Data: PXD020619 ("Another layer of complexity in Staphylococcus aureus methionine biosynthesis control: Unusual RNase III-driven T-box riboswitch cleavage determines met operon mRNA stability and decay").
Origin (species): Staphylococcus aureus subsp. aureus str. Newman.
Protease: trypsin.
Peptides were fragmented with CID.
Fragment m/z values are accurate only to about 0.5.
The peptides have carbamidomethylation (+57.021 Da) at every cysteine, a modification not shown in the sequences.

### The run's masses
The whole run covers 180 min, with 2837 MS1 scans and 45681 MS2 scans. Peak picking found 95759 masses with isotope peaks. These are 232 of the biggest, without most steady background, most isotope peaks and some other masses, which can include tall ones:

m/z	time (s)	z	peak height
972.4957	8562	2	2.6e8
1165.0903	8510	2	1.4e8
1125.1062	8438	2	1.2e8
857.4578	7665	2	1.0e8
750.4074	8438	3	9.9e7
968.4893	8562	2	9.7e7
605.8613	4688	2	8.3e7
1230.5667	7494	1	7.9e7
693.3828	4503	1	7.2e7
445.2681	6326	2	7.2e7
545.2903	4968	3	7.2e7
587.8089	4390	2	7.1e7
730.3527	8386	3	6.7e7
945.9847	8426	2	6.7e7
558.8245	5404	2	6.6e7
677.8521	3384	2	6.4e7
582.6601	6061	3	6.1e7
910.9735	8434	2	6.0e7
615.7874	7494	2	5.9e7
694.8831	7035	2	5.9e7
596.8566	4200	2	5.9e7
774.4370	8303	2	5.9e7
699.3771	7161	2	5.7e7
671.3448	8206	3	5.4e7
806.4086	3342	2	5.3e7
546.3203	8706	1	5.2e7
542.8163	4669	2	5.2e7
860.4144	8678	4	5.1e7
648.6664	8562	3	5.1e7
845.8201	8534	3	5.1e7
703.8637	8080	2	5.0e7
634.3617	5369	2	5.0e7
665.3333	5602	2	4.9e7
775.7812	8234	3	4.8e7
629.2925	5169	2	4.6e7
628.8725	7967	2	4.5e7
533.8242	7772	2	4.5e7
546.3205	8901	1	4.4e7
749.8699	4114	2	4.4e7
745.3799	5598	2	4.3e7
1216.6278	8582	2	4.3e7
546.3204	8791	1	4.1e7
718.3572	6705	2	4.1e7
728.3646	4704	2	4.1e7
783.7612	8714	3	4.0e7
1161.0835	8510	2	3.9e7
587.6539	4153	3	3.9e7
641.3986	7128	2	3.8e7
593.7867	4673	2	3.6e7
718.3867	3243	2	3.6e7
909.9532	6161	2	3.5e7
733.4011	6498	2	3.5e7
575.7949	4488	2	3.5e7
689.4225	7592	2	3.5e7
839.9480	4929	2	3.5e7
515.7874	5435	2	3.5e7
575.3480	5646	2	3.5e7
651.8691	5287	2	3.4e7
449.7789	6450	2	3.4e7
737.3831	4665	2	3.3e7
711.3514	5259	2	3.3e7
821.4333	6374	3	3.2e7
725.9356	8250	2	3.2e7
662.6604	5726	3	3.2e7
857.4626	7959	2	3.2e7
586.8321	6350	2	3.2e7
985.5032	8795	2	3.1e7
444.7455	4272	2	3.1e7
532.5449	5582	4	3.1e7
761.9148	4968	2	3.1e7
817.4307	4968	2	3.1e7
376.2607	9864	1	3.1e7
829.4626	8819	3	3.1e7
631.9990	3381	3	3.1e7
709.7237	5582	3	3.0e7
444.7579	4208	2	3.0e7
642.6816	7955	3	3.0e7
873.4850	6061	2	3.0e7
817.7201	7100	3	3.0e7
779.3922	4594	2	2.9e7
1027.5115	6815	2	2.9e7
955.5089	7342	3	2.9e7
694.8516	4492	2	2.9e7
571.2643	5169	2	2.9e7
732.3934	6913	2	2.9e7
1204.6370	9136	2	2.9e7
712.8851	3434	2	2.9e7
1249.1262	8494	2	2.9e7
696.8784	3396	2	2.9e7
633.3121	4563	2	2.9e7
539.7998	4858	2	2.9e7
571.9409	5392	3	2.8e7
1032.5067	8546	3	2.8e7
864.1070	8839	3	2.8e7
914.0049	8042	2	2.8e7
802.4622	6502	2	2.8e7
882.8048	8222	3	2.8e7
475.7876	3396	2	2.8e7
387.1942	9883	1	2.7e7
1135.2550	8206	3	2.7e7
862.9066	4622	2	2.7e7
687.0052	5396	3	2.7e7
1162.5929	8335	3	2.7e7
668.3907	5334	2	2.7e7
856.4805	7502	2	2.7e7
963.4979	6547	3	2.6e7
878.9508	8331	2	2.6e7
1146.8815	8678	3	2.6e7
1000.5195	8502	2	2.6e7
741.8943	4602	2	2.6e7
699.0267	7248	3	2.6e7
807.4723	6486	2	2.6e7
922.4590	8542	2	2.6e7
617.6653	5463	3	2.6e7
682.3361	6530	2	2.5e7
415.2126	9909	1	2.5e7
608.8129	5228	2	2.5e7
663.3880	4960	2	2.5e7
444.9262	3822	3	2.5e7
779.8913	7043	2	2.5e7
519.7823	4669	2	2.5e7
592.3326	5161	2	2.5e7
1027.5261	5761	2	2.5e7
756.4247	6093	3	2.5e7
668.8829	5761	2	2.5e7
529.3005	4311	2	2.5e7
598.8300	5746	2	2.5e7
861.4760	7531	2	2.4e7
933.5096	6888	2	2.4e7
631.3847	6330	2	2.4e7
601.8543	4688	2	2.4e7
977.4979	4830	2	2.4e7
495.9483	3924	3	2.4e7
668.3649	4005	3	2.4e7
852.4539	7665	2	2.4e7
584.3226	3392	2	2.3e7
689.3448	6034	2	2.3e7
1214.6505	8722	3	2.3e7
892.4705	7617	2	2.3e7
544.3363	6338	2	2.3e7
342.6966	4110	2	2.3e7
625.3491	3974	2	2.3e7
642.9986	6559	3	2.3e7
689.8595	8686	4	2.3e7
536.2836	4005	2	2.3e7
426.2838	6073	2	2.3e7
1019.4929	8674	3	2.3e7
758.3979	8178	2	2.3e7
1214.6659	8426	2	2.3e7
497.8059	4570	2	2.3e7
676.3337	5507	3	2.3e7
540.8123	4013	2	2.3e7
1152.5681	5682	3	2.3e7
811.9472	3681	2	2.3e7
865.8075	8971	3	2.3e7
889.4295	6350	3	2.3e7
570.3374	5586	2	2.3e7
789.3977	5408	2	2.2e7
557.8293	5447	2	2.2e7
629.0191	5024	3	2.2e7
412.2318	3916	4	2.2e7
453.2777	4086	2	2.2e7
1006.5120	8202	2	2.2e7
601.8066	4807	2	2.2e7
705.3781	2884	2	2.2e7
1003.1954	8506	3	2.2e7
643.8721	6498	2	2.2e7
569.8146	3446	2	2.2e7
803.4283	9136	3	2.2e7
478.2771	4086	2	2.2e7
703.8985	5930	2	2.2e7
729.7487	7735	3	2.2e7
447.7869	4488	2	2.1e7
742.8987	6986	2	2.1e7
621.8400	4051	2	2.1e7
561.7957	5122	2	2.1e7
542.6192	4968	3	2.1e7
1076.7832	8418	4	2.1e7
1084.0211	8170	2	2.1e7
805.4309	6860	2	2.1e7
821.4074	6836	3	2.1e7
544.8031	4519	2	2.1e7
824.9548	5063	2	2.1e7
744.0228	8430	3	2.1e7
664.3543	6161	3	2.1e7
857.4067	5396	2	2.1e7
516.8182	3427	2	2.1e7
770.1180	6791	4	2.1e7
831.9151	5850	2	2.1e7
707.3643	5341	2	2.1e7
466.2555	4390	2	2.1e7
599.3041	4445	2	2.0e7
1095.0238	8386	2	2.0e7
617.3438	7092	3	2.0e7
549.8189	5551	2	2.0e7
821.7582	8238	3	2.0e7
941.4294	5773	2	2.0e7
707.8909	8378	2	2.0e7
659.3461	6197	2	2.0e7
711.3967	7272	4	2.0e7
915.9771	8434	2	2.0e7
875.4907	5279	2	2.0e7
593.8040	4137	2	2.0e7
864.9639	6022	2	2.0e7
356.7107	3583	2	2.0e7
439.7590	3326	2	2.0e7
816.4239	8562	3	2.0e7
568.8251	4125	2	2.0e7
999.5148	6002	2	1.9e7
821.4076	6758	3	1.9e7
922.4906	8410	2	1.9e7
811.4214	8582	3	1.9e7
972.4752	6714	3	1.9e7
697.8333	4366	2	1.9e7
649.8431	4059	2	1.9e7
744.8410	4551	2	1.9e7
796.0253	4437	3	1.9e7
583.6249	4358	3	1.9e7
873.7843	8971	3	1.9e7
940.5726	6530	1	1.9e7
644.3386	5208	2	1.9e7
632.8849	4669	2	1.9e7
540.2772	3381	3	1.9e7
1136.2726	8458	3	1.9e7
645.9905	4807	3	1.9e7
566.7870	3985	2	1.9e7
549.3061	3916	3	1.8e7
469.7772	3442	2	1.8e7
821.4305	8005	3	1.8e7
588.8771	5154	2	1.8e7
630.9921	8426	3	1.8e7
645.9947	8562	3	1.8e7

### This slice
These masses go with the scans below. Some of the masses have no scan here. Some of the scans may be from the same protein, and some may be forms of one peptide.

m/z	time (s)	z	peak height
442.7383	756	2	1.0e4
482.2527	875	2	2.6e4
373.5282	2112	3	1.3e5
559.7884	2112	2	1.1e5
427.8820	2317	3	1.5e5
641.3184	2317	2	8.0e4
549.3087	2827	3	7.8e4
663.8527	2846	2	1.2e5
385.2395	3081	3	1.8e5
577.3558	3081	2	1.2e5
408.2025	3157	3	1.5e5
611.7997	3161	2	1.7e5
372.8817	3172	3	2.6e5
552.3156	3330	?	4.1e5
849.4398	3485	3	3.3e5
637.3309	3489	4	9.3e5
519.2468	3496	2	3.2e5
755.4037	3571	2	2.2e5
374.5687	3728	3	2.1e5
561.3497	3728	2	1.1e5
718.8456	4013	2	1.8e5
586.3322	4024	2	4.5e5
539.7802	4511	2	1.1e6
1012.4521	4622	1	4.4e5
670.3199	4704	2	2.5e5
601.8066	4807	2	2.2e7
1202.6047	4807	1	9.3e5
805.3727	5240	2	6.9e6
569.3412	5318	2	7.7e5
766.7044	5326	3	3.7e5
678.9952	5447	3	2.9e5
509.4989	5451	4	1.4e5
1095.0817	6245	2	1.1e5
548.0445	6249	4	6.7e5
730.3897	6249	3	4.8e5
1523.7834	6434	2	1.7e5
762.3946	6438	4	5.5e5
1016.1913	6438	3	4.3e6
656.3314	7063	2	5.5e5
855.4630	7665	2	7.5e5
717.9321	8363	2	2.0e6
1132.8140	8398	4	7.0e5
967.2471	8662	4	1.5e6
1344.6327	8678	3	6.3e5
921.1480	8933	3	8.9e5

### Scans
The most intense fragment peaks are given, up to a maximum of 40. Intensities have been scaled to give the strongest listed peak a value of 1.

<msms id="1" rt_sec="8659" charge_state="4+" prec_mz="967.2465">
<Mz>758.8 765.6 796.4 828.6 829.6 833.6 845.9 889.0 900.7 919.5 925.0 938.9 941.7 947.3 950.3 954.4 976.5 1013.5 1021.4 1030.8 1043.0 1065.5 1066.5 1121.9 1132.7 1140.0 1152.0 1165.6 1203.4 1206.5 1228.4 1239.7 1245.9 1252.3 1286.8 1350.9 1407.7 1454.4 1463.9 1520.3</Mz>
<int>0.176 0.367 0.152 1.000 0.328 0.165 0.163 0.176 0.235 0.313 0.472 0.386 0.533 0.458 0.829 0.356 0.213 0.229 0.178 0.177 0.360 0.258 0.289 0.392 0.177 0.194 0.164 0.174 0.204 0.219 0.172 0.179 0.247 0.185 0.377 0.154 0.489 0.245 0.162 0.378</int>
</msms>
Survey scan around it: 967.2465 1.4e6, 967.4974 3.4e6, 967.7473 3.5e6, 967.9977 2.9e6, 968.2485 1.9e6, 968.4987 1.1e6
Fragment matches:
y(8) 828.6
y(8) isotope 829.6
b(18)(2+) 925.0
y(9) 941.7
b(21)(2+) 1065.5
y(24)(2+) 1286.8
b(27)-18(2+) 1454.4
Proposed peptides: {"QLPVPMMNIVNGGSHSDAPIAFQEFMILPVGATTFK[Label:13C(6)15N(2)]": 0.60, "anything else": 0.40}
Protein: Enolase (eno, A6QF85), if the peptide is right

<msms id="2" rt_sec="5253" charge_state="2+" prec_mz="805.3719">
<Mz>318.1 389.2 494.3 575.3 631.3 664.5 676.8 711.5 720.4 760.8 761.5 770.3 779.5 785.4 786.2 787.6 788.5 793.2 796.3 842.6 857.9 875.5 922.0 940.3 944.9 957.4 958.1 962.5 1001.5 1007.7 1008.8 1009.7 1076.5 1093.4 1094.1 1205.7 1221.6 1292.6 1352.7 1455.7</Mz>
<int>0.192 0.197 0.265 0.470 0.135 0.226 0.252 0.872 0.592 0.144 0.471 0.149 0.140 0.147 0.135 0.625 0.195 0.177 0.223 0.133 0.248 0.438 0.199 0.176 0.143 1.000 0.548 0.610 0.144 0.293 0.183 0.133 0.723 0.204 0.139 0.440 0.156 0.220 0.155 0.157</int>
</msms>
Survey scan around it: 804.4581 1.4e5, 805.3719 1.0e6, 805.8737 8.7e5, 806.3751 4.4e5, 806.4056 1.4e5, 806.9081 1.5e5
Fragment matches:
y(2) 318.1
y(3) 389.2
y(4) 575.3
b(6)-17 631.3
y(11)(2+) 676.8
y(12)-18(2+) 711.5
y(12)(2+) 720.4
y(6) 761.5
precursor-18(2+) 796.3
y(7) 875.5
y(8) 962.5
y(9) 1076.5
y(10) 1205.7
b(11) 1221.6
b(12) 1292.6
y(11) 1352.7
b(13) 1455.7
Proposed peptides: {"GISFENSNGEWAYK[Label:13C(6)15N(2)]": 0.99}
Protein: Uncharacterized protein (NWMN_0364, A0A0H3K685)

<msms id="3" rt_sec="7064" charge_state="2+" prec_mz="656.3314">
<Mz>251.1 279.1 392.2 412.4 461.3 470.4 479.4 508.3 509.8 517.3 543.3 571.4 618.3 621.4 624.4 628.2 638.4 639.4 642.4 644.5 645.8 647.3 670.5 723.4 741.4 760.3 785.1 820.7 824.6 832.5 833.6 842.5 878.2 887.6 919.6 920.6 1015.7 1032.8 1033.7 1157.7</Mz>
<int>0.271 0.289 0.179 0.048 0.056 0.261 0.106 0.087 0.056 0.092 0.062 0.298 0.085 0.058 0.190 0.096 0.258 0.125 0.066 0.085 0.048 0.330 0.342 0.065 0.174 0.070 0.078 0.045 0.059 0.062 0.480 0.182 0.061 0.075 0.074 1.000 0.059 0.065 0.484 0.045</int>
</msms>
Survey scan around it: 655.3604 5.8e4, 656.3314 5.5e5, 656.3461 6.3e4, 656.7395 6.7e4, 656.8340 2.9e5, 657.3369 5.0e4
Fragment matches:
a(2) 251.1
b(2) 279.1
b(3) 392.2
b(4)-18 461.3
y(4) 470.4
b(4) 479.4
y(9)(2+) 517.3
y(5) 571.4
b(5)-18 624.4
b(5) 642.4
precursor-18(2+) 647.3
y(6) 670.5
b(6)-18 723.4
b(6) 741.4
b(7)-18 824.6
y(7) 833.6
b(7) 842.5
y(8) 920.6
y(9)-18 1015.7
y(9) 1033.7
b(10) 1157.7
Proposed peptides: {"DYLSYVTSLDK[Label:13C(6)15N(2)]": 0.99}
Protein: Staphopain A (sspP, P65825)

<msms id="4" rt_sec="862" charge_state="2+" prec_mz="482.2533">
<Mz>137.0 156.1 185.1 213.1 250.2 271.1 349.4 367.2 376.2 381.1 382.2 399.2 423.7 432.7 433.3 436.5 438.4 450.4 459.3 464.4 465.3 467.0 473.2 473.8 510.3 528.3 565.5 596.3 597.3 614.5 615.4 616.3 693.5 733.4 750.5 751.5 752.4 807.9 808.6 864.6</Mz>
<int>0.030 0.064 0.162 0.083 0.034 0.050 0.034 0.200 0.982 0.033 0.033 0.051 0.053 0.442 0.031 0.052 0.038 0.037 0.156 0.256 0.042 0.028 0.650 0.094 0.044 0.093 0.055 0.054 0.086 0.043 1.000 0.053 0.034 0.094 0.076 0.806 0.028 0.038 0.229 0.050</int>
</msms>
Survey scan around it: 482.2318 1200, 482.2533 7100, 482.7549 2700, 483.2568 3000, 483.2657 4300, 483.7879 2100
Fragment matches:
y(1) 156.1
a(2) 185.1
b(2) 213.1
y(2) 271.1
b(3) 349.4
y(6)(2+) 376.2
y(3)-17 382.2
y(3) 399.2
y(7)(2+) 432.7
b(4) 436.5
precursor-18(2+) 473.2
y(4)-18 510.3
y(4) 528.3
b(5) 565.5
y(5)-18 597.3
y(5) 615.4
y(5) isotope 616.3
b(6) 693.5
y(6)-18 733.4
y(6) 751.5
y(6) isotope 752.4
b(7) 808.6
y(7) 864.6
Proposed peptides: {"VLK[Label:13C(6)15N(2)]SEQDH": 0.99}
Protein: Uncharacterized protein (NWMN_0364, A0A0H3K685)

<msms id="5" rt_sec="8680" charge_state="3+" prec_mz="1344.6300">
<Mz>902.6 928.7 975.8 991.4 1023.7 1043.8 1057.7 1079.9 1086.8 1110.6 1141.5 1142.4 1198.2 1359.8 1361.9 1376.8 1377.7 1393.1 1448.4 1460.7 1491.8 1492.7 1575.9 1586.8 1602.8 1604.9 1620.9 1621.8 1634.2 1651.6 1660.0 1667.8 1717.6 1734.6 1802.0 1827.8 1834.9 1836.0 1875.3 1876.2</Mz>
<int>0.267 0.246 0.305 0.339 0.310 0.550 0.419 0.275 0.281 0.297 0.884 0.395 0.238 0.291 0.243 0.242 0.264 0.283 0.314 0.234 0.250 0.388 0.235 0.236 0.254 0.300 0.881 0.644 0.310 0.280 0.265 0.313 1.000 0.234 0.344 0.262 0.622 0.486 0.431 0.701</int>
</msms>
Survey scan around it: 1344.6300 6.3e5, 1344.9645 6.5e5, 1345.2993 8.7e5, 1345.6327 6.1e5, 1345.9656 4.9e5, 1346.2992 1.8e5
Fragment matches:
y(7) 928.7
y(8) 1057.7
y(18)(2+) 1079.9
b(20)-18(2+) 1141.5
y(11)-17 1359.8
b(12) 1361.9
y(11) 1376.8
y(23)(2+) 1393.1
y(12) 1491.8
b(14) 1575.9
y(13)-18 1602.8
y(13) 1620.9
y(13) isotope 1621.8
y(15) 1834.9
y(15) isotope 1836.0
b(16) 1875.3
Proposed peptides: {"TAAEQVDYLEQLVDK[Label:13C(6)15N(2)]YPIITIEDGM[Oxidation]DENDWDGWK[Label:13C(6)15N(2)]": 0.85, "anything else": 0.15}
Protein: Enolase (eno, A6QF85)

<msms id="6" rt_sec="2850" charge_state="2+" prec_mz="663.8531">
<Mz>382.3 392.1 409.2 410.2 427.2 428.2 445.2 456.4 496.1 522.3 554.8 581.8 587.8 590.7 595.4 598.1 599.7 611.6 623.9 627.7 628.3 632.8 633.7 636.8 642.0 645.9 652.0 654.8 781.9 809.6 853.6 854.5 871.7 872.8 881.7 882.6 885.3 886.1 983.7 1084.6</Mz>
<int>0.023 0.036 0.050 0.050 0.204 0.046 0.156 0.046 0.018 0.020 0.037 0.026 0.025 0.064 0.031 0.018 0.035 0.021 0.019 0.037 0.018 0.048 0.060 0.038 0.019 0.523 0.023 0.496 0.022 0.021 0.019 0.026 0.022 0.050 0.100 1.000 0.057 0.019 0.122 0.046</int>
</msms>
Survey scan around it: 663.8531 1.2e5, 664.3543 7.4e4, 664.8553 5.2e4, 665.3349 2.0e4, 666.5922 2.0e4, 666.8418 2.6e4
Fragment matches:
b(5)-18 427.2
b(5) 445.2
y(4) 456.4
precursor-18(2+) 654.8
b(9)-17 854.5
y(8) 882.6
y(9) 983.7
y(10) 1084.6
Proposed peptides: {"GANTTPETVSLTK[Label:13C(6)15N(2)]": 0.90}
Protein: UDP-N-acetylmuramoyl-L-alanyl-D-glutamate--L-lysine ligase (murE, P65479)

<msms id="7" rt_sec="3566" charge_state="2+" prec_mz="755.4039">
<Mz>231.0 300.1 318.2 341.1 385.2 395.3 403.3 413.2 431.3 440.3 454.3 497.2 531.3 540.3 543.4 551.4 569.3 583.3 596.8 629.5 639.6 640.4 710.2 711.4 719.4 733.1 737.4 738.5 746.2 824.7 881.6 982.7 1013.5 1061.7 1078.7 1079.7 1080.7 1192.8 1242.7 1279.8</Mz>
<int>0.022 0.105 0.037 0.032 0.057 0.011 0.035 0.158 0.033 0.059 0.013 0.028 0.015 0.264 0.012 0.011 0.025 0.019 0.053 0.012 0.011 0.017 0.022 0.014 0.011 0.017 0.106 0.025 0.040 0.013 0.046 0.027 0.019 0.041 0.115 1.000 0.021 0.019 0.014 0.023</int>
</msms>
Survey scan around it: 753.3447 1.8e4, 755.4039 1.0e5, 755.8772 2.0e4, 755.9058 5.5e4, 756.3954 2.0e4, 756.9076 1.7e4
Fragment matches:
b(3)-18 300.1
b(3) 318.2
a(4) 403.3
b(4)-18 413.2
b(4) 431.3
y(4) 497.2
y(10)(2+) 540.3
y(11)(2+) 596.8
y(8) 881.6
y(9) 982.7
b(10) 1013.5
y(10)-18 1061.7
y(10) 1079.7
y(10) isotope 1080.7
b(12) 1242.7
y(12) 1279.8
Proposed peptides: {"TESIPTGNNVTQLK[Label:13C(6)15N(2)]": 0.99}
Protein: Staphopain A (sspP, P65825)

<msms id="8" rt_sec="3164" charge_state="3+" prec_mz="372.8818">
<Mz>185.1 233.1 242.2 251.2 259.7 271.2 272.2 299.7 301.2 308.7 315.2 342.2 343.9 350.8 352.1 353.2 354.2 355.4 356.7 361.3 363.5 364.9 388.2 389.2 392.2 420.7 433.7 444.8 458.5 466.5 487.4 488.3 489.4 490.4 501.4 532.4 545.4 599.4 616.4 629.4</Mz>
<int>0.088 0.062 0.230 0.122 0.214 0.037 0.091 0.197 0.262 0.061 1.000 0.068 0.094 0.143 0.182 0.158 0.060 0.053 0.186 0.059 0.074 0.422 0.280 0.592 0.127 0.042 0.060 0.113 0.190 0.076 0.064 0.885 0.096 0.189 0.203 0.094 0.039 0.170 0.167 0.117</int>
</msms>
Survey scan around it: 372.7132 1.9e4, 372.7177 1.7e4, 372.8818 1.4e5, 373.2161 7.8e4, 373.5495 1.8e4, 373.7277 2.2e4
Fragment matches:
y(1) 185.1
b(2)-18 233.1
y(2) 242.2
b(2) or b(4)(2+) 251.2
y(5)(2+) 308.7
b(5)(2+) 315.2
b(6)(2+) 364.9
b(3) 388.2
y(3) 389.2
y(4) 488.3
y(4) isotope 489.4
y(8)(2+) 490.4
b(4) 501.4
y(5)-17 599.4
y(5) 616.4
b(5) 629.4
Proposed peptides: {"HIHLQVFGR[Label:13C(6)15N(4)]": 0.99}
Protein: Acylphosphatase (acyP, A6QGV5)

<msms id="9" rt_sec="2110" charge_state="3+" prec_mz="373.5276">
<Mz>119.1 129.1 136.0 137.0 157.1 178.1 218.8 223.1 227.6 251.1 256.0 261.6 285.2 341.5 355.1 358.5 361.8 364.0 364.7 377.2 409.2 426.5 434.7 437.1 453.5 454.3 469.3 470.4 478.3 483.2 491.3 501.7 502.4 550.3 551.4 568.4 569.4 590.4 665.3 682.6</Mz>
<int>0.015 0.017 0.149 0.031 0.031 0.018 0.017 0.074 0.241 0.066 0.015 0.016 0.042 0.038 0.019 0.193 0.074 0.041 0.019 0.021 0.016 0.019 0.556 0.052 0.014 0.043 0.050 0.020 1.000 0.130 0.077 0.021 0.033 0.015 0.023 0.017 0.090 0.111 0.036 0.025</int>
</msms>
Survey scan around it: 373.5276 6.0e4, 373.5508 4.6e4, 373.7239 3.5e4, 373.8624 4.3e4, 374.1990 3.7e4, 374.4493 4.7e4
Fragment matches:
immonium Y 136.0
a(2) 223.1
y(3)(2+) 227.6
b(2) 251.1
y(4)(2+) 285.2
y(6)(2+) 377.2
y(7)(2+) 434.7
b(4) 437.1
y(3) 454.3
y(8)-18(2+) 469.3
y(8)(2+) 478.3
y(4) 569.4
b(6) 665.3
Proposed peptides: {"YSDAIDYK[Label:13C(6)15N(2)]K[Label:13C(6)15N(2)]": 0.99}
Protein: Uncharacterized protein (NWMN_0364, A0A0H3K685)

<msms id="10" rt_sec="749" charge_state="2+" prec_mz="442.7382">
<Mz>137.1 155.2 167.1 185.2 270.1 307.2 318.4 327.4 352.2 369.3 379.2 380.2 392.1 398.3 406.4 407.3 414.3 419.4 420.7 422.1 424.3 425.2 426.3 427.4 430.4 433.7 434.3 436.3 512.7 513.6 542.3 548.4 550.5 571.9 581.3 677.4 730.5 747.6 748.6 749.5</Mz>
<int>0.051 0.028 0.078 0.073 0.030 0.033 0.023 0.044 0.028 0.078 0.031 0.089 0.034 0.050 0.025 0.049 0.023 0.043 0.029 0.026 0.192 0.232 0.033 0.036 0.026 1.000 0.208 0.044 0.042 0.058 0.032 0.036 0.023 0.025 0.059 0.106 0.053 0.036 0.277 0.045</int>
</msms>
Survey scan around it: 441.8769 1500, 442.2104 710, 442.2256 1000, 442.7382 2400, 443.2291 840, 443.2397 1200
Fragment matches:
y(1) 155.2
y(2) 318.4
y(3) 419.4
precursor-18(2+) 433.7
y(4) 548.4
y(5) 677.4
y(6) 748.6
y(6) isotope 749.5
Proposed peptides: {"K[Label:13C(6)15N(2)]AEETYK[Label:13C(6)15N(2)]": 0.99}
Protein: Uncharacterized protein (NWMN_0364, A0A0H3K685)

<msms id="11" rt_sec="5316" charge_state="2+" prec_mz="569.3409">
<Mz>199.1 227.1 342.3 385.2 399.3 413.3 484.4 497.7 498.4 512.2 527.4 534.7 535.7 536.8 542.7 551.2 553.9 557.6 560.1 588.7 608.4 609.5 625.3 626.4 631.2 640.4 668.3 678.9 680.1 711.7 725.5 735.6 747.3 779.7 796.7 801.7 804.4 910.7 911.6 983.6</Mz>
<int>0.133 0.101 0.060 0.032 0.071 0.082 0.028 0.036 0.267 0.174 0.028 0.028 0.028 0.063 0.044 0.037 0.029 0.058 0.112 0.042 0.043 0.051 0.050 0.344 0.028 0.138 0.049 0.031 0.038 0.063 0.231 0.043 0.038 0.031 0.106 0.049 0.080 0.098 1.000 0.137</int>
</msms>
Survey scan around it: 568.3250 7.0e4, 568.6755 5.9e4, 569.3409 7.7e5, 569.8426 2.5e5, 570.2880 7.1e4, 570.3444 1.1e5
Fragment matches:
a(2) 199.1
b(2) 227.1
b(3) 342.3
b(4) 413.3
a(5) 484.4
y(4) 498.4
b(5) 512.2
precursor-18(2+) 560.1
y(5)-18 608.4
y(5)-17 609.5
y(5) 626.4
b(6) 640.4
y(6) 725.5
y(7) 796.7
y(8) 911.6
b(9) 983.6
Proposed peptides: {"LIDAVQPFVK[Label:13C(6)15N(2)]": 0.99}
Protein: UDP-N-acetylmuramoyl-L-alanyl-D-glutamate--L-lysine ligase (murE, P65479)

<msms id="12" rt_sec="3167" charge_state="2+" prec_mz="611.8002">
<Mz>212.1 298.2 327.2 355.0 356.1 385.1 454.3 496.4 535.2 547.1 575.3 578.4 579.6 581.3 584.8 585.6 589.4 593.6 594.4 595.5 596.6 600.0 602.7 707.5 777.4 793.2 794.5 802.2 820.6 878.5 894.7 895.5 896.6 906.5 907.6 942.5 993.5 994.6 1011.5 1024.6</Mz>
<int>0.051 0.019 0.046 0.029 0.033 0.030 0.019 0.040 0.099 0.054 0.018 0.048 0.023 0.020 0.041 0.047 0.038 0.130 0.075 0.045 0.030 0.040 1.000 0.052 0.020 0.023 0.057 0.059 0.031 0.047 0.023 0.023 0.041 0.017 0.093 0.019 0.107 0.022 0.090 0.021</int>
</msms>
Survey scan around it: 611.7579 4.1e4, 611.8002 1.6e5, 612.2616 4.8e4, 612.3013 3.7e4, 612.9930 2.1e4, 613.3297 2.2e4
Fragment matches:
y(2) 212.1
b(2)-18 298.2
y(3) 327.2
b(3)-18 385.1
b(9)(2+) 535.2
y(5) 578.4
precursor-18(2+) 602.7
y(6) 707.5
y(7) 820.6
b(7)-18 878.5
b(7) 896.6
y(8) 907.6
b(8)-18 993.5
b(8) 1011.5
Proposed peptides: {"EWSLEK[Label:13C(6)15N(2)]DDGK[Label:13C(6)15N(2)]": 0.99}
Protein: Uncharacterized protein (NWMN_0364, A0A0H3K685)

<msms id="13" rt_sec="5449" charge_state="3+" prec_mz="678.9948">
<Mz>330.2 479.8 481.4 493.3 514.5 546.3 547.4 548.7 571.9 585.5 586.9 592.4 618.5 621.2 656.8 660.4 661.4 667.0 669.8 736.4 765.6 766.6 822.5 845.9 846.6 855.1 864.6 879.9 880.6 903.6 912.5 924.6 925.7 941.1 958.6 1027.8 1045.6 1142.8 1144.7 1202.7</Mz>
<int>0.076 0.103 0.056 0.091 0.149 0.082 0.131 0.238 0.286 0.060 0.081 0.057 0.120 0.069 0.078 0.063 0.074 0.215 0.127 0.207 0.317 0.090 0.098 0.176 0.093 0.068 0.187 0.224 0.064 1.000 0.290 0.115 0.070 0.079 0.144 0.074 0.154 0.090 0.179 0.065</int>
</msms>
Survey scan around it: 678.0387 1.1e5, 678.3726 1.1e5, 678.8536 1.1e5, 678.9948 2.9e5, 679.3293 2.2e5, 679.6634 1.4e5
Fragment matches:
b(5)-18 546.3
y(9)(2+) 547.4
y(14)(3+) 548.7
y(12)(2+) 736.4
y(14)(2+) 822.5
b(14)-18(2+) 845.9
b(14)(2+) 855.1
y(15)(2+) 879.9
b(15)-18(2+) 903.6
b(15)(2+) 912.5
b(16)(2+) 941.1
Proposed peptides: {"EFDGDIK[Label:13C(6)15N(2)]EWSLEK[Label:13C(6)15N(2)]DDGK[Label:13C(6)15N(2)]": 0.85, "anything else": 0.15}
Protein: Uncharacterized protein (NWMN_0364, A0A0H3K685)

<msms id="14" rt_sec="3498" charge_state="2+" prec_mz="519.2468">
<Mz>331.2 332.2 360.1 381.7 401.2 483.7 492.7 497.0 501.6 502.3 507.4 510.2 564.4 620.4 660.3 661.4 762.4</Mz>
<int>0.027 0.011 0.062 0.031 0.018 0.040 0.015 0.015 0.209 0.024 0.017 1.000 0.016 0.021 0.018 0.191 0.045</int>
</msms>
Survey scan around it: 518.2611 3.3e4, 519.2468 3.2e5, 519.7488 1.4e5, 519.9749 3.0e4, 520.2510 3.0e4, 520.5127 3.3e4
Fragment matches:
y(5)(2+) 331.2
b(3)-17 360.1
y(6)(2+) 381.7
y(3) 401.2
precursor-18(2+) 510.2
b(5)-17 620.4
y(5) 661.4
y(6) 762.4
Proposed peptides: {"QFTPYMDK[Label:13C(6)15N(2)]": 0.99}
Protein: ATP synthase gamma chain (atpG, A6QIU8)

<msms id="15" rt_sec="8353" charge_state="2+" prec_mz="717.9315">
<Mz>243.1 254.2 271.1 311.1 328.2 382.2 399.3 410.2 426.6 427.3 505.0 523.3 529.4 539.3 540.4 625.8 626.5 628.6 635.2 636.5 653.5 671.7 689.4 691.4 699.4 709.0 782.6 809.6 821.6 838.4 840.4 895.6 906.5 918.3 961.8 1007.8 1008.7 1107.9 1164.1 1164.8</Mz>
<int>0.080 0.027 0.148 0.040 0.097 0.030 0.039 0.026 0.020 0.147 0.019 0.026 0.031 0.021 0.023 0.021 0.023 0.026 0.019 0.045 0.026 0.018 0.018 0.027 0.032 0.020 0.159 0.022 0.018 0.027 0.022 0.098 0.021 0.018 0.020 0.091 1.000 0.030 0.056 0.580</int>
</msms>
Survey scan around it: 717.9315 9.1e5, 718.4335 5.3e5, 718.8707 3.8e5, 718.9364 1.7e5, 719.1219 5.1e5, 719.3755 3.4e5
Fragment matches:
a(4) 328.2
a(5) 399.3
b(5)-17 410.2
b(5) 427.3
b(6)-17 523.3
y(5) 539.3
b(6) 540.4
y(6) 626.5
b(7)-17 636.5
b(7) 653.5
precursor-18(2+) 709.0
y(8) 782.6
b(9) 809.6
y(9) 895.6
y(10) 1008.7
Proposed peptides: {"LGANAILGVSIAVAR[Label:13C(6)15N(4)]": 0.70, "anything else": 0.30}
Protein: Enolase (eno, A6QF85), if the peptide is right

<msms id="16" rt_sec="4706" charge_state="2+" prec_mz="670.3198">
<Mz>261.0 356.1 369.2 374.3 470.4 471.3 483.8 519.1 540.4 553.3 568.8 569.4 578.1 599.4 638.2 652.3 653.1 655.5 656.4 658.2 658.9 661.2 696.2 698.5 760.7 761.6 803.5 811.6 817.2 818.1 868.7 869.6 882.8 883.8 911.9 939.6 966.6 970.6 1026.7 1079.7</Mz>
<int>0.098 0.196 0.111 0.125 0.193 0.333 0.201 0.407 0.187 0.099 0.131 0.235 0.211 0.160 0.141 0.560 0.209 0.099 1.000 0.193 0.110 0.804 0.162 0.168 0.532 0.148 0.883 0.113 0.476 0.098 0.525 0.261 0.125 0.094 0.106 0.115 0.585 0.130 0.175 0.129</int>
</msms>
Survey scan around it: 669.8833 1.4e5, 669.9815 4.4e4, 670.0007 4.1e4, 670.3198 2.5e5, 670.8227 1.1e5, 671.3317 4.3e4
Fragment matches:
b(3) 374.3
y(4) 471.3
y(8)(2+) 483.8
y(9)(2+) 540.4
y(5) 599.4
y(6) 656.4
precursor-18(2+) 661.2
y(7) 803.5
y(8) 966.6
b(8) 970.6
y(9) 1079.7
Proposed peptides: {"EMIYFGQTQGR[Label:13C(6)15N(4)]": 0.99}
Protein: Staphopain A (sspP, P65825)

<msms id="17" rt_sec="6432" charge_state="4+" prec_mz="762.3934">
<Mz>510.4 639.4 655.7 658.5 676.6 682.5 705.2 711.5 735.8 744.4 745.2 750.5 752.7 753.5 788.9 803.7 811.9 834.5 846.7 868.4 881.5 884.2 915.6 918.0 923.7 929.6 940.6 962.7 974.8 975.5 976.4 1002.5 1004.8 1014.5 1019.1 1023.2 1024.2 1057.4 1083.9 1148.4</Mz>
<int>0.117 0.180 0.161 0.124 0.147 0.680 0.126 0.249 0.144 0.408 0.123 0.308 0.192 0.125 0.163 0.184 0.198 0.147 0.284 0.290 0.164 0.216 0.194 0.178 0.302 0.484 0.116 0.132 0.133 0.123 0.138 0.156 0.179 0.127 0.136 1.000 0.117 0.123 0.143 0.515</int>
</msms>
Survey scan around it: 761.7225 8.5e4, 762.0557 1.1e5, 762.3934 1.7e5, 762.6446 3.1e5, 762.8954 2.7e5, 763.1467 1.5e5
Fragment matches:
y(4) 510.4
y(5) 639.4
b(6) 658.5
y(18)(3+) 682.5
y(6) 752.7
y(7) 881.5
b(9) 915.6
y(26)(3+) 929.6
b(19)(2+) 962.7
y(17)(2+) 974.8
b(10) 1002.5
b(20)(2+) 1019.1
y(18)(2+) 1023.2
b(21)(2+) 1083.9
b(22)(2+) 1148.4
Proposed peptides: {"FIQGVIEGASPASNVTSHQLEELELNQK[Label:13C(6)15N(2)]": 0.90}
Protein: Acylphosphatase (acyP, A6QGV5)

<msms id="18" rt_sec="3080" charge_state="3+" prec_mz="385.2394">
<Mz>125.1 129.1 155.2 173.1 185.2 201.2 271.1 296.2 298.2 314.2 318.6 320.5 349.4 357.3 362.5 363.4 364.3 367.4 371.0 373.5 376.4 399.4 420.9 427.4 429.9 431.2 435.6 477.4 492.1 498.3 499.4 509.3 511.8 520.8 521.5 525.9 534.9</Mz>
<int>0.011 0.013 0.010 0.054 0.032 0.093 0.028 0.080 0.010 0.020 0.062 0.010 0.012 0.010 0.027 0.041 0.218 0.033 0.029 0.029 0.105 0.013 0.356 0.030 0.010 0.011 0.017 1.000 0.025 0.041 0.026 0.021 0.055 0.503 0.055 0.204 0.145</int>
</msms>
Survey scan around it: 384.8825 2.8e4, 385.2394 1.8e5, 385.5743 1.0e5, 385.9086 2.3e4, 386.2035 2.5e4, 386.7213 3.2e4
Fragment matches:
y(3)(2+) 185.2
b(3) 363.4
b(4) 477.4
y(9)(2+) 520.8
Proposed peptides: {"ILK[Label:13C(6)15N(2)]NHNGTIK[Label:13C(6)15N(2)]": 0.85, "anything else": 0.15}
Protein: ABC transporter ATP-binding protein (LB359_16015, A0AAW4YBR7)

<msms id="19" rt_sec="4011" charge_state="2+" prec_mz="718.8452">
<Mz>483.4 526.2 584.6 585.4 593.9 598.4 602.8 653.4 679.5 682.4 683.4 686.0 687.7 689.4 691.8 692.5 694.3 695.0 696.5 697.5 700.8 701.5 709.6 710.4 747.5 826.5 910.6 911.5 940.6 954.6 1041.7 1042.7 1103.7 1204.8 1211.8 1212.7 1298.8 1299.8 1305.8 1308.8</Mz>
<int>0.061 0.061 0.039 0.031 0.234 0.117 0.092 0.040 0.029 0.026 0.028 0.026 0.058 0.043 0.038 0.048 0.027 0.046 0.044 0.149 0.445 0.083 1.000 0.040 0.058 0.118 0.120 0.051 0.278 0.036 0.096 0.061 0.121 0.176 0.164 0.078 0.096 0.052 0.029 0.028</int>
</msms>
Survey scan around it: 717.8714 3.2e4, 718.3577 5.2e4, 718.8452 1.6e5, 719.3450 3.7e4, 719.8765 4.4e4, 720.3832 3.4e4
Fragment matches:
y(4) 483.4
y(10)-18(2+) 593.9
y(5) 598.4
y(10)(2+) 602.8
y(11)(2+) 653.4
y(6)-18 679.5
y(6) 697.5
precursor-18(2+) 709.6
y(7) 826.5
y(8) 940.6
b(8) 954.6
y(9) 1103.7
y(10) 1204.8
y(11) 1305.8
Proposed peptides: {"MTTYNEVDNLTK[Label:13C(6)15N(2)]": 0.99}
Protein: Staphopain A (sspP, P65825)

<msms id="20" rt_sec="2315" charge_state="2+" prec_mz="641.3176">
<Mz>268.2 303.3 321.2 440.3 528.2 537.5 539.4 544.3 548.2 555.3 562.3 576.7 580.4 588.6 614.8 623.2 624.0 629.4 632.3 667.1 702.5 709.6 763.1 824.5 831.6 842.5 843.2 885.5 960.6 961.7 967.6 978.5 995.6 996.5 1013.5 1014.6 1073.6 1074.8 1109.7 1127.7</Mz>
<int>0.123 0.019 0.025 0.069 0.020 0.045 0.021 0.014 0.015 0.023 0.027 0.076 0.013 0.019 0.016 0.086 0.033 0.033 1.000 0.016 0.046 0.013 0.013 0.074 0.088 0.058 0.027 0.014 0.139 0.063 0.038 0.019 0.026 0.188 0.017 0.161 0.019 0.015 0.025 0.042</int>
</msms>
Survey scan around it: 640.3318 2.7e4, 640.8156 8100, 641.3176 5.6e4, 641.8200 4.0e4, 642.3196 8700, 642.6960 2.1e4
Fragment matches:
y(2) 268.2
y(4) 440.3
y(5)-18 537.5
y(9)-18(2+) 539.4
y(5) 555.3
b(5)-18 562.3
b(5) 580.4
precursor-18(2+) 632.3
y(6) 702.5
b(7)-18 824.5
y(7) 831.6
b(7) 842.5
y(8) 967.6
b(9)-18 996.5
b(9) 1014.6
b(10)-18 1109.7
b(10) 1127.7
Proposed peptides: {"EGQK[Label:13C(6)15N(2)]EFDGDIK[Label:13C(6)15N(2)]": 0.99}
Protein: Uncharacterized protein (NWMN_0364, A0A0H3K685)

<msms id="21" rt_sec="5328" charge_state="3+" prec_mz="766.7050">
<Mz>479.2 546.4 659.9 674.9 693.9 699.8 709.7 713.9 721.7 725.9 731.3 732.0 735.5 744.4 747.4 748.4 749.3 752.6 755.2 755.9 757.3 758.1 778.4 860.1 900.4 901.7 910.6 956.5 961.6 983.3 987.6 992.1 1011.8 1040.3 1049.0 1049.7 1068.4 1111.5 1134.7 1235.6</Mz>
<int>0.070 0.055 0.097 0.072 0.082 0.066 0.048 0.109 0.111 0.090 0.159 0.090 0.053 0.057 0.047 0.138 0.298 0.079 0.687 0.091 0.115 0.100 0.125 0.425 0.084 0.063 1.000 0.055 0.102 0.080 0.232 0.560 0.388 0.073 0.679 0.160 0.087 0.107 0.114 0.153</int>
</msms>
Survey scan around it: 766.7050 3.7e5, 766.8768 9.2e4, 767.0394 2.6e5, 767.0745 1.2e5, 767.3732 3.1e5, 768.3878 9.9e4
Fragment matches:
b(4) 479.2
y(16)(3+) 699.8
y(11)(2+) 721.7
y(12)(2+) 778.4
y(13)(2+) 860.1
y(14)(2+) 910.6
y(15)(2+) 992.1
y(16)(2+) 1049.0
Proposed peptides: {"SNNYTYNEQYINK[Label:13C(6)15N(2)]LENFK[Label:13C(6)15N(2)]": 0.90}
Protein: Staphopain A (sspP, P65825)

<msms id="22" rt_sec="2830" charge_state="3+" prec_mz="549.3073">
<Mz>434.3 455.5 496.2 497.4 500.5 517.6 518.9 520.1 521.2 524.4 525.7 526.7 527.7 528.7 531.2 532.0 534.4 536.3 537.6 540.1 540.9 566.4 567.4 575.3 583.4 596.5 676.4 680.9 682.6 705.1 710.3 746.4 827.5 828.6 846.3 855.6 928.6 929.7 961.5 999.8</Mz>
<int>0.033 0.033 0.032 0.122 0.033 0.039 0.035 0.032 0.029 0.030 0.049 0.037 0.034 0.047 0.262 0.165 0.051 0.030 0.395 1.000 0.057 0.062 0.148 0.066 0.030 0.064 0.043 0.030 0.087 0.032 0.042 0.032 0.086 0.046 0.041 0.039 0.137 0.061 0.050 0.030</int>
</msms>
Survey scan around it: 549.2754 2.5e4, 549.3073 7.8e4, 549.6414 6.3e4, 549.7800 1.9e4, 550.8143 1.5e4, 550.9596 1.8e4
Relative to scan 7, the neutral mass is about 136.11 Da heavier. Shared peaks include scan 7's y(4) and y(10)(2+). Shifted by that mass: that scan's b(4) to 567.4 (b(5) here).
Fragment matches:
y(4) 497.4
y(10)-18(2+) 531.2
y(10)(2+) 540.1
b(5) 567.4
b(11)(2+) 575.3
y(5) 596.5
y(13)(2+) 705.1
Proposed peptides: {"K[Label:13C(6)15N(2)]TESIPTGNNVTQLK[Label:13C(6)15N(2)]": 0.75, "anything else": 0.25}
Protein: Staphopain A (sspP, P65825), if the peptide is right

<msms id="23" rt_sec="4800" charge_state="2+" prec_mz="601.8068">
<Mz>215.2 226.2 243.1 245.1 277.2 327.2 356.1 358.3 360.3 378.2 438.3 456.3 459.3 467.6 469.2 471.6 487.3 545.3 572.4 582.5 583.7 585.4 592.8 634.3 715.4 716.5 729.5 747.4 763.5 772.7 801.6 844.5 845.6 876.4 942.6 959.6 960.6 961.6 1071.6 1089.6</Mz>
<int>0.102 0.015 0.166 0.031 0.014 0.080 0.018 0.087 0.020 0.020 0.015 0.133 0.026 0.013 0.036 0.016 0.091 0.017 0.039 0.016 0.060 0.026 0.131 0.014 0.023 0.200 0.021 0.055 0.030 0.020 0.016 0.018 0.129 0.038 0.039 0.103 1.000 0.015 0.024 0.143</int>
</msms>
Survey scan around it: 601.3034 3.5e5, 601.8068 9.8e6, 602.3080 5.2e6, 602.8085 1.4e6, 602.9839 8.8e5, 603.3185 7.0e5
Fragment matches:
a(2) 215.2
y(2) 226.2
b(2) 243.1
y(3) 327.2
b(3) 358.3
y(4) 456.3
a(4) 459.3
b(4)-18 469.2
b(4) 487.3
a(5) 572.4
y(5)-18 585.4
precursor-18(2+) 592.8
y(6) 716.5
b(6)-18 729.5
b(6) 747.4
y(7) 845.6
b(7) 876.4
y(8)-18 942.6
b(8)-18 959.6
y(8) 960.6
y(8) isotope 961.6
y(9)-18 1071.6
y(9) 1089.6
Proposed peptides: {"IEDELFETAK[Label:13C(6)15N(2)]": 0.99}
Protein: Enolase (eno, A6QF85)

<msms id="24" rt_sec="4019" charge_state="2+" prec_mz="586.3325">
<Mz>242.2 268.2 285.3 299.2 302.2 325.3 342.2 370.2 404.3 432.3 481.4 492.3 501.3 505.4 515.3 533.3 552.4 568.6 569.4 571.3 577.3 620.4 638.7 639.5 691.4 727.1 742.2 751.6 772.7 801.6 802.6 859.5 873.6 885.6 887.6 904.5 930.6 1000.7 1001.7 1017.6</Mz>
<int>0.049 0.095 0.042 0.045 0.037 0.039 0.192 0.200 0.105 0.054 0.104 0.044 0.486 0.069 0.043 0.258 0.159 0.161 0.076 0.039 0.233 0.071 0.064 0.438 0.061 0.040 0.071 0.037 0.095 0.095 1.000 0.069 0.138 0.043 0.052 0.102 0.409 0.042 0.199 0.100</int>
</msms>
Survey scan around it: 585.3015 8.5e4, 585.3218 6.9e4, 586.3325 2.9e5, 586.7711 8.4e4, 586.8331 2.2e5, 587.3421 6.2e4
Fragment matches:
b(3) 242.2
y(2) 268.2
b(4) 299.2
a(5) 342.2
b(5) 370.2
y(4) 481.4
y(10)-18(2+) 492.3
y(10)(2+) 501.3
a(6) 505.4
b(6)-18 515.3
b(6) 533.3
y(5) 552.4
precursor-18(2+) 577.3
b(7) 620.4
y(6) 639.5
b(8) 691.4
y(7) 802.6
y(8) 873.6
b(10)-17 887.6
b(10) 904.5
y(9) 930.6
b(11)-17 1000.7
y(10) 1001.7
b(11) 1017.6
Proposed peptides: {"GLAGAYSANVLK[Label:13C(6)15N(2)]": 0.99}
Protein: ATP synthase gamma chain (atpG, A6QIU8)

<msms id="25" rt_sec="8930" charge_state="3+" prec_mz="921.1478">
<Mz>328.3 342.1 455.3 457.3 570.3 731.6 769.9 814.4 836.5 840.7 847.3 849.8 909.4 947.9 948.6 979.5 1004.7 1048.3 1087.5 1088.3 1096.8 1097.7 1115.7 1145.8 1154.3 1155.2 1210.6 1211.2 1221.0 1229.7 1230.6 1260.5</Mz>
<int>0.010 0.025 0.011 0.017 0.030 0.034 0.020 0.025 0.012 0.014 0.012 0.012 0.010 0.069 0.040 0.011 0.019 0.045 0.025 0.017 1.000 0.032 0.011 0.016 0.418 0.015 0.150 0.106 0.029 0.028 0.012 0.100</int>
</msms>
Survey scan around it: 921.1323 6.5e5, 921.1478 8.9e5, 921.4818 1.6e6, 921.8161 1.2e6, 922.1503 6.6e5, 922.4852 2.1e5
Fragment matches:
b(3) 342.1
b(5) 570.3
y(20)(3+) 731.6
y(17)(2+) 947.9
y(19)(2+) 1048.3
y(20)(2+) 1096.8
y(21)(2+) 1154.3
y(22)(2+) 1210.6
y(23)(2+) 1260.5
Proposed peptides: {"LEVLDPSLPIDLIIDYAHTADGMNK[Label:13C(6)15N(2)]": 0.90}
Protein: UDP-N-acetylmuramoyl-L-alanyl-D-glutamate--L-lysine ligase (murE, P65479)

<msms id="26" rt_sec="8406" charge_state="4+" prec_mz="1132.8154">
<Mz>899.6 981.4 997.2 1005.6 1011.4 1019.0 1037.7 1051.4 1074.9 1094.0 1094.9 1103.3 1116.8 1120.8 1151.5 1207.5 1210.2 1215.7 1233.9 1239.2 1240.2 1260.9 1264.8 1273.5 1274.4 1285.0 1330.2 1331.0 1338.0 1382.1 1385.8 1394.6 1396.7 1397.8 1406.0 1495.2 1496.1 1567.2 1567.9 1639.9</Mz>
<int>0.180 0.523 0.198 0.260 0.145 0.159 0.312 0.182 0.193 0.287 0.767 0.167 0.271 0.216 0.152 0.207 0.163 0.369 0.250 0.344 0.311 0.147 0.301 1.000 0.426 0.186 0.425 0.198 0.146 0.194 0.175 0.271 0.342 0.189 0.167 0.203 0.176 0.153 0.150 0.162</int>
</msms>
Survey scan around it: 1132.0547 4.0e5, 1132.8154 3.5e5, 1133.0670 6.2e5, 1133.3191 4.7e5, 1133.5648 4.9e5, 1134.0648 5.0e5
Fragment matches:
y(15)(2+) 899.6
y(16)(2+) 981.4
b(10) 1005.6
y(17)(2+) 1037.7
b(28)(3+) or y(18)(2+) 1094.9
b(11) 1120.8
y(19)(2+) 1151.5
y(20)(2+) 1215.7
b(12) 1233.9
y(21)(2+) 1273.5
b(23)(2+) 1285.0
y(35)(3+) 1382.1
y(23)(2+) 1394.6
b(13) 1396.7
b(13) isotope 1397.8
y(26)(2+) 1567.2
Proposed peptides: {"SVQALANHAIDLYSEEEIDELNIYYSHYVSVLENK[Label:13C(6)15N(2)]PTSR[Label:13C(6)15N(4)]": 0.90}
Protein: ATP synthase gamma chain (atpG, A6QIU8)

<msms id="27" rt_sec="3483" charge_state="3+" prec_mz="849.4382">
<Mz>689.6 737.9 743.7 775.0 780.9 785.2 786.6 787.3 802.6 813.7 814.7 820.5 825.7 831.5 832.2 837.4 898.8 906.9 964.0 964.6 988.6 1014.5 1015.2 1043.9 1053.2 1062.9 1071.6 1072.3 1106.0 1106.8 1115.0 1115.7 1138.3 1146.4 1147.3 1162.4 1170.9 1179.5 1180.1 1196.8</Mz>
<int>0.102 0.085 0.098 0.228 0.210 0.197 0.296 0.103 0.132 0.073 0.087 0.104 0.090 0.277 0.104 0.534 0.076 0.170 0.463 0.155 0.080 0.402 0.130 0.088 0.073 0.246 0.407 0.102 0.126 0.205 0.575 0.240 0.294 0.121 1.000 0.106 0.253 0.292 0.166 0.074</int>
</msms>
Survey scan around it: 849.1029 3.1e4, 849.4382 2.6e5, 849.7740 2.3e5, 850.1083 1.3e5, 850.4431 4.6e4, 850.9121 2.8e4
Fragment matches:
y(6) 689.6
y(7) 802.6
y(16)(2+) 906.9
y(17)(2+) 964.0
y(18)(2+) 1014.5
y(19)(2+) 1071.6
y(20)(2+) 1115.0
b(21)(2+) 1147.3
y(21)(2+) 1179.5
b(22)(2+) 1196.8
Proposed peptides: {"STESNTNQDTNTTK[Label:13C(6)15N(2)]DVIALK[Label:13C(6)15N(2)]DVK[Label:13C(6)15N(2)]": 0.99}
Protein: Uncharacterized protein (NWMN_0364, A0A0H3K685)

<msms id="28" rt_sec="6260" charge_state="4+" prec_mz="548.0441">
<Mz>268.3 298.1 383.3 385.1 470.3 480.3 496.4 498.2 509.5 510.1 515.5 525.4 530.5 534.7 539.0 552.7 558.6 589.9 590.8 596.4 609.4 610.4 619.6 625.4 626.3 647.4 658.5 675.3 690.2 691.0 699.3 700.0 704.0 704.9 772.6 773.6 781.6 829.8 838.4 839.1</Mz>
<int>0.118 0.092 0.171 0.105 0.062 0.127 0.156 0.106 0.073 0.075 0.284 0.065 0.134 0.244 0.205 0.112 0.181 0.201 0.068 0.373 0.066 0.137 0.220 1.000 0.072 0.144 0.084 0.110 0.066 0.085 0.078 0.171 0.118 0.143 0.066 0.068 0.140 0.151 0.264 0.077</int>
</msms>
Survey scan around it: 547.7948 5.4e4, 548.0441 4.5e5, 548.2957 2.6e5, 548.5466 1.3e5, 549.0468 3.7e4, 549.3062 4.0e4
Fragment matches:
y(2) 268.3
b(2)-18 298.1
y(3) 383.3
y(12)(3+) 470.3
y(4) 496.4
b(4)-18 498.2
b(9)(2+) 534.7
y(10)(2+) 589.9
y(15)(3+) 596.4
y(5) 610.4
y(16)(3+) 625.4
y(11)(2+) 647.4
b(12)-18(2+) 700.0
y(12)(2+) 704.9
b(13)-18(2+) or b(6) 781.6
Proposed peptides: {"EWSLEK[Label:13C(6)15N(2)]DDGK[Label:13C(6)15N(2)]LVYNIDLK[Label:13C(6)15N(2)]": 0.99}
Protein: Uncharacterized protein (NWMN_0364, A0A0H3K685)

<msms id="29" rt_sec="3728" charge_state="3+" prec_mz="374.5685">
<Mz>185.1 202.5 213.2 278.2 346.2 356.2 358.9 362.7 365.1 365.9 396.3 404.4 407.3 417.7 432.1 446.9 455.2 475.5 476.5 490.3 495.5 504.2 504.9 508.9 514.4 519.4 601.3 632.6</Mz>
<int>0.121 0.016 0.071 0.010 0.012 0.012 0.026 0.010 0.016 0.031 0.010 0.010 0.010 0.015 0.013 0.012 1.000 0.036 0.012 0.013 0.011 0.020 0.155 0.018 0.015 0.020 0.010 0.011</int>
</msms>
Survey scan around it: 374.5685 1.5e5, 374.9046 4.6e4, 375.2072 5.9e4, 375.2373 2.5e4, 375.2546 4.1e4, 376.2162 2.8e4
Fragment matches:
a(2) 185.1
b(2) 213.2
y(7)(2+) 455.2
b(8)-18(2+) 475.5
y(8)(2+) 504.9
Proposed peptides: {"LVYNIDLK[Label:13C(6)15N(2)]K[Label:13C(6)15N(2)]": 0.99}
Protein: Uncharacterized protein (NWMN_0364, A0A0H3K685)

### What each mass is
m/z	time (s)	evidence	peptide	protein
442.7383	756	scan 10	K[Label:13C(6)15N(2)]AEETYK[Label:13C(6)15N(2)]	Uncharacterized protein (A0A0H3K685)
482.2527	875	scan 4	VLK[Label:13C(6)15N(2)]SEQDH	Uncharacterized protein (A0A0H3K685)
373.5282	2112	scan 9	YSDAIDYK[Label:13C(6)15N(2)]K[Label:13C(6)15N(2)]	Uncharacterized protein (A0A0H3K685)
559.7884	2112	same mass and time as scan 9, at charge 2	YSDAIDYK[Label:13C(6)15N(2)]K[Label:13C(6)15N(2)]	Uncharacterized protein (A0A0H3K685)
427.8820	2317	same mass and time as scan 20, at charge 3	EGQK[Label:13C(6)15N(2)]EFDGDIK[Label:13C(6)15N(2)]	Uncharacterized protein (A0A0H3K685)
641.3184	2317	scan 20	EGQK[Label:13C(6)15N(2)]EFDGDIK[Label:13C(6)15N(2)]	Uncharacterized protein (A0A0H3K685)
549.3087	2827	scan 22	K[Label:13C(6)15N(2)]TESIPTGNNVTQLK[Label:13C(6)15N(2)] (uncertain)	sspP, if the peptide is right
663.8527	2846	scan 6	GANTTPETVSLTK[Label:13C(6)15N(2)]	murE
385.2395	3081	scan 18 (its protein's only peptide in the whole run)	ILK[Label:13C(6)15N(2)]NHNGTIK[Label:13C(6)15N(2)]	ABC transporter ATP-binding protein (A0AAW4YBR7) (rests on one peptide)
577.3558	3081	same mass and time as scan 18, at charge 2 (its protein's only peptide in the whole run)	ILK[Label:13C(6)15N(2)]NHNGTIK[Label:13C(6)15N(2)]	ABC transporter ATP-binding protein (A0AAW4YBR7) (rests on one peptide)
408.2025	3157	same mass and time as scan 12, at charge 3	EWSLEK[Label:13C(6)15N(2)]DDGK[Label:13C(6)15N(2)]	Uncharacterized protein (A0A0H3K685)
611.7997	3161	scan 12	EWSLEK[Label:13C(6)15N(2)]DDGK[Label:13C(6)15N(2)]	Uncharacterized protein (A0A0H3K685)
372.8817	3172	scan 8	HIHLQVFGR[Label:13C(6)15N(4)]	acyP
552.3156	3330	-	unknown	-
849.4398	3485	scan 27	STESNTNQDTNTTK[Label:13C(6)15N(2)]DVIALK[Label:13C(6)15N(2)]DVK[Label:13C(6)15N(2)]	Uncharacterized protein (A0A0H3K685)
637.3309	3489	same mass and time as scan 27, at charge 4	STESNTNQDTNTTK[Label:13C(6)15N(2)]DVIALK[Label:13C(6)15N(2)]DVK[Label:13C(6)15N(2)]	Uncharacterized protein (A0A0H3K685)
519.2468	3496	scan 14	QFTPYMDK[Label:13C(6)15N(2)]	atpG
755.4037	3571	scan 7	TESIPTGNNVTQLK[Label:13C(6)15N(2)]	sspP
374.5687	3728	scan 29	LVYNIDLK[Label:13C(6)15N(2)]K[Label:13C(6)15N(2)]	Uncharacterized protein (A0A0H3K685)
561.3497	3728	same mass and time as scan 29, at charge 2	LVYNIDLK[Label:13C(6)15N(2)]K[Label:13C(6)15N(2)]	Uncharacterized protein (A0A0H3K685)
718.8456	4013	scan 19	MTTYNEVDNLTK[Label:13C(6)15N(2)]	sspP
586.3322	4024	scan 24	GLAGAYSANVLK[Label:13C(6)15N(2)]	atpG
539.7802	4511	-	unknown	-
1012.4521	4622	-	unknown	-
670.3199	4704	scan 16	EMIYFGQTQGR[Label:13C(6)15N(4)]	sspP
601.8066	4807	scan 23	IEDELFETAK[Label:13C(6)15N(2)]	eno
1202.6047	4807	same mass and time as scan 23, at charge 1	IEDELFETAK[Label:13C(6)15N(2)]	eno
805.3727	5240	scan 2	GISFENSNGEWAYK[Label:13C(6)15N(2)]	Uncharacterized protein (A0A0H3K685)
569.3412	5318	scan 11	LIDAVQPFVK[Label:13C(6)15N(2)]	murE
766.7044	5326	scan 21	SNNYTYNEQYINK[Label:13C(6)15N(2)]LENFK[Label:13C(6)15N(2)]	sspP
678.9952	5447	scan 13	EFDGDIK[Label:13C(6)15N(2)]EWSLEK[Label:13C(6)15N(2)]DDGK[Label:13C(6)15N(2)]	Uncharacterized protein (A0A0H3K685)
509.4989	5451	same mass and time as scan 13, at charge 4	EFDGDIK[Label:13C(6)15N(2)]EWSLEK[Label:13C(6)15N(2)]DDGK[Label:13C(6)15N(2)]	Uncharacterized protein (A0A0H3K685)
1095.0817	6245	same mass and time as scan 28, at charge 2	EWSLEK[Label:13C(6)15N(2)]DDGK[Label:13C(6)15N(2)]LVYNIDLK[Label:13C(6)15N(2)]	Uncharacterized protein (A0A0H3K685)
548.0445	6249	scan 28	EWSLEK[Label:13C(6)15N(2)]DDGK[Label:13C(6)15N(2)]LVYNIDLK[Label:13C(6)15N(2)]	Uncharacterized protein (A0A0H3K685)
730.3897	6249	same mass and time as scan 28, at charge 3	EWSLEK[Label:13C(6)15N(2)]DDGK[Label:13C(6)15N(2)]LVYNIDLK[Label:13C(6)15N(2)]	Uncharacterized protein (A0A0H3K685)
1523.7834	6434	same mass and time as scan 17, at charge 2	FIQGVIEGASPASNVTSHQLEELELNQK[Label:13C(6)15N(2)]	acyP
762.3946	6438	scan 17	FIQGVIEGASPASNVTSHQLEELELNQK[Label:13C(6)15N(2)]	acyP
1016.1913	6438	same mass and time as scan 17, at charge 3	FIQGVIEGASPASNVTSHQLEELELNQK[Label:13C(6)15N(2)]	acyP
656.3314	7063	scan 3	DYLSYVTSLDK[Label:13C(6)15N(2)]	sspP
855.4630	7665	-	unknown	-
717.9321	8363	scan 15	LGANAILGVSIAVAR[Label:13C(6)15N(4)] (uncertain)	eno, if the peptide is right
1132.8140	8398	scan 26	SVQALANHAIDLYSEEEIDELNIYYSHYVSVLENK[Label:13C(6)15N(2)]PTSR[Label:13C(6)15N(4)]	atpG
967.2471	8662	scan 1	QLPVPMMNIVNGGSHSDAPIAFQEFMILPVGATTFK[Label:13C(6)15N(2)] (uncertain)	eno, if the peptide is right
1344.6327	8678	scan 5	TAAEQVDYLEQLVDK[Label:13C(6)15N(2)]YPIITIEDGM[Oxidation]DENDWDGWK[Label:13C(6)15N(2)]	eno
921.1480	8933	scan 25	LEVLDPSLPIDLIIDYAHTADGMNK[Label:13C(6)15N(2)]	murE

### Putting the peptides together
- Scans 2, 4, 9, 10, 12, 13, 20, 27, 28 and 29: 10 peptides of Uncharacterized protein (NWMN_0364, A0A0H3K685). These scans cover residues 30-52, 61-67, 73-86, 126-134, 138-167 and 183-190 of its 190 residues.
- Scans 3, 7, 16, 19 and 21: 5 peptides of Staphopain A (sspP, P65825). These scans cover residues 59-69, 183-196, 210-227, 283-293 and 301-312 of its 388 residues. Scan 22 may belong here too.
- Scans 5 and 23: 2 peptides of Enolase (eno, A6QF85). These scans cover residues 270-303 and 413-422 of its 434 residues. Scans 1 and 15 may belong here too.
- Scans 6, 11 and 25: 3 peptides of UDP-N-acetylmuramoyl-L-alanyl-D-glutamate--L-lysine ligase (murE, P65479). These scans cover residues 149-161 and 336-370 of its 494 residues.
- Scans 8 and 17: 2 peptides of Acylphosphatase (acyP, A6QGV5). These scans cover residues 3-11 and 55-82 of its 89 residues.
- Scans 14, 24 and 26: 3 peptides of ATP synthase gamma chain (atpG, A6QIU8). These scans cover residues 41-48, 86-97 and 148-186 of its 288 residues.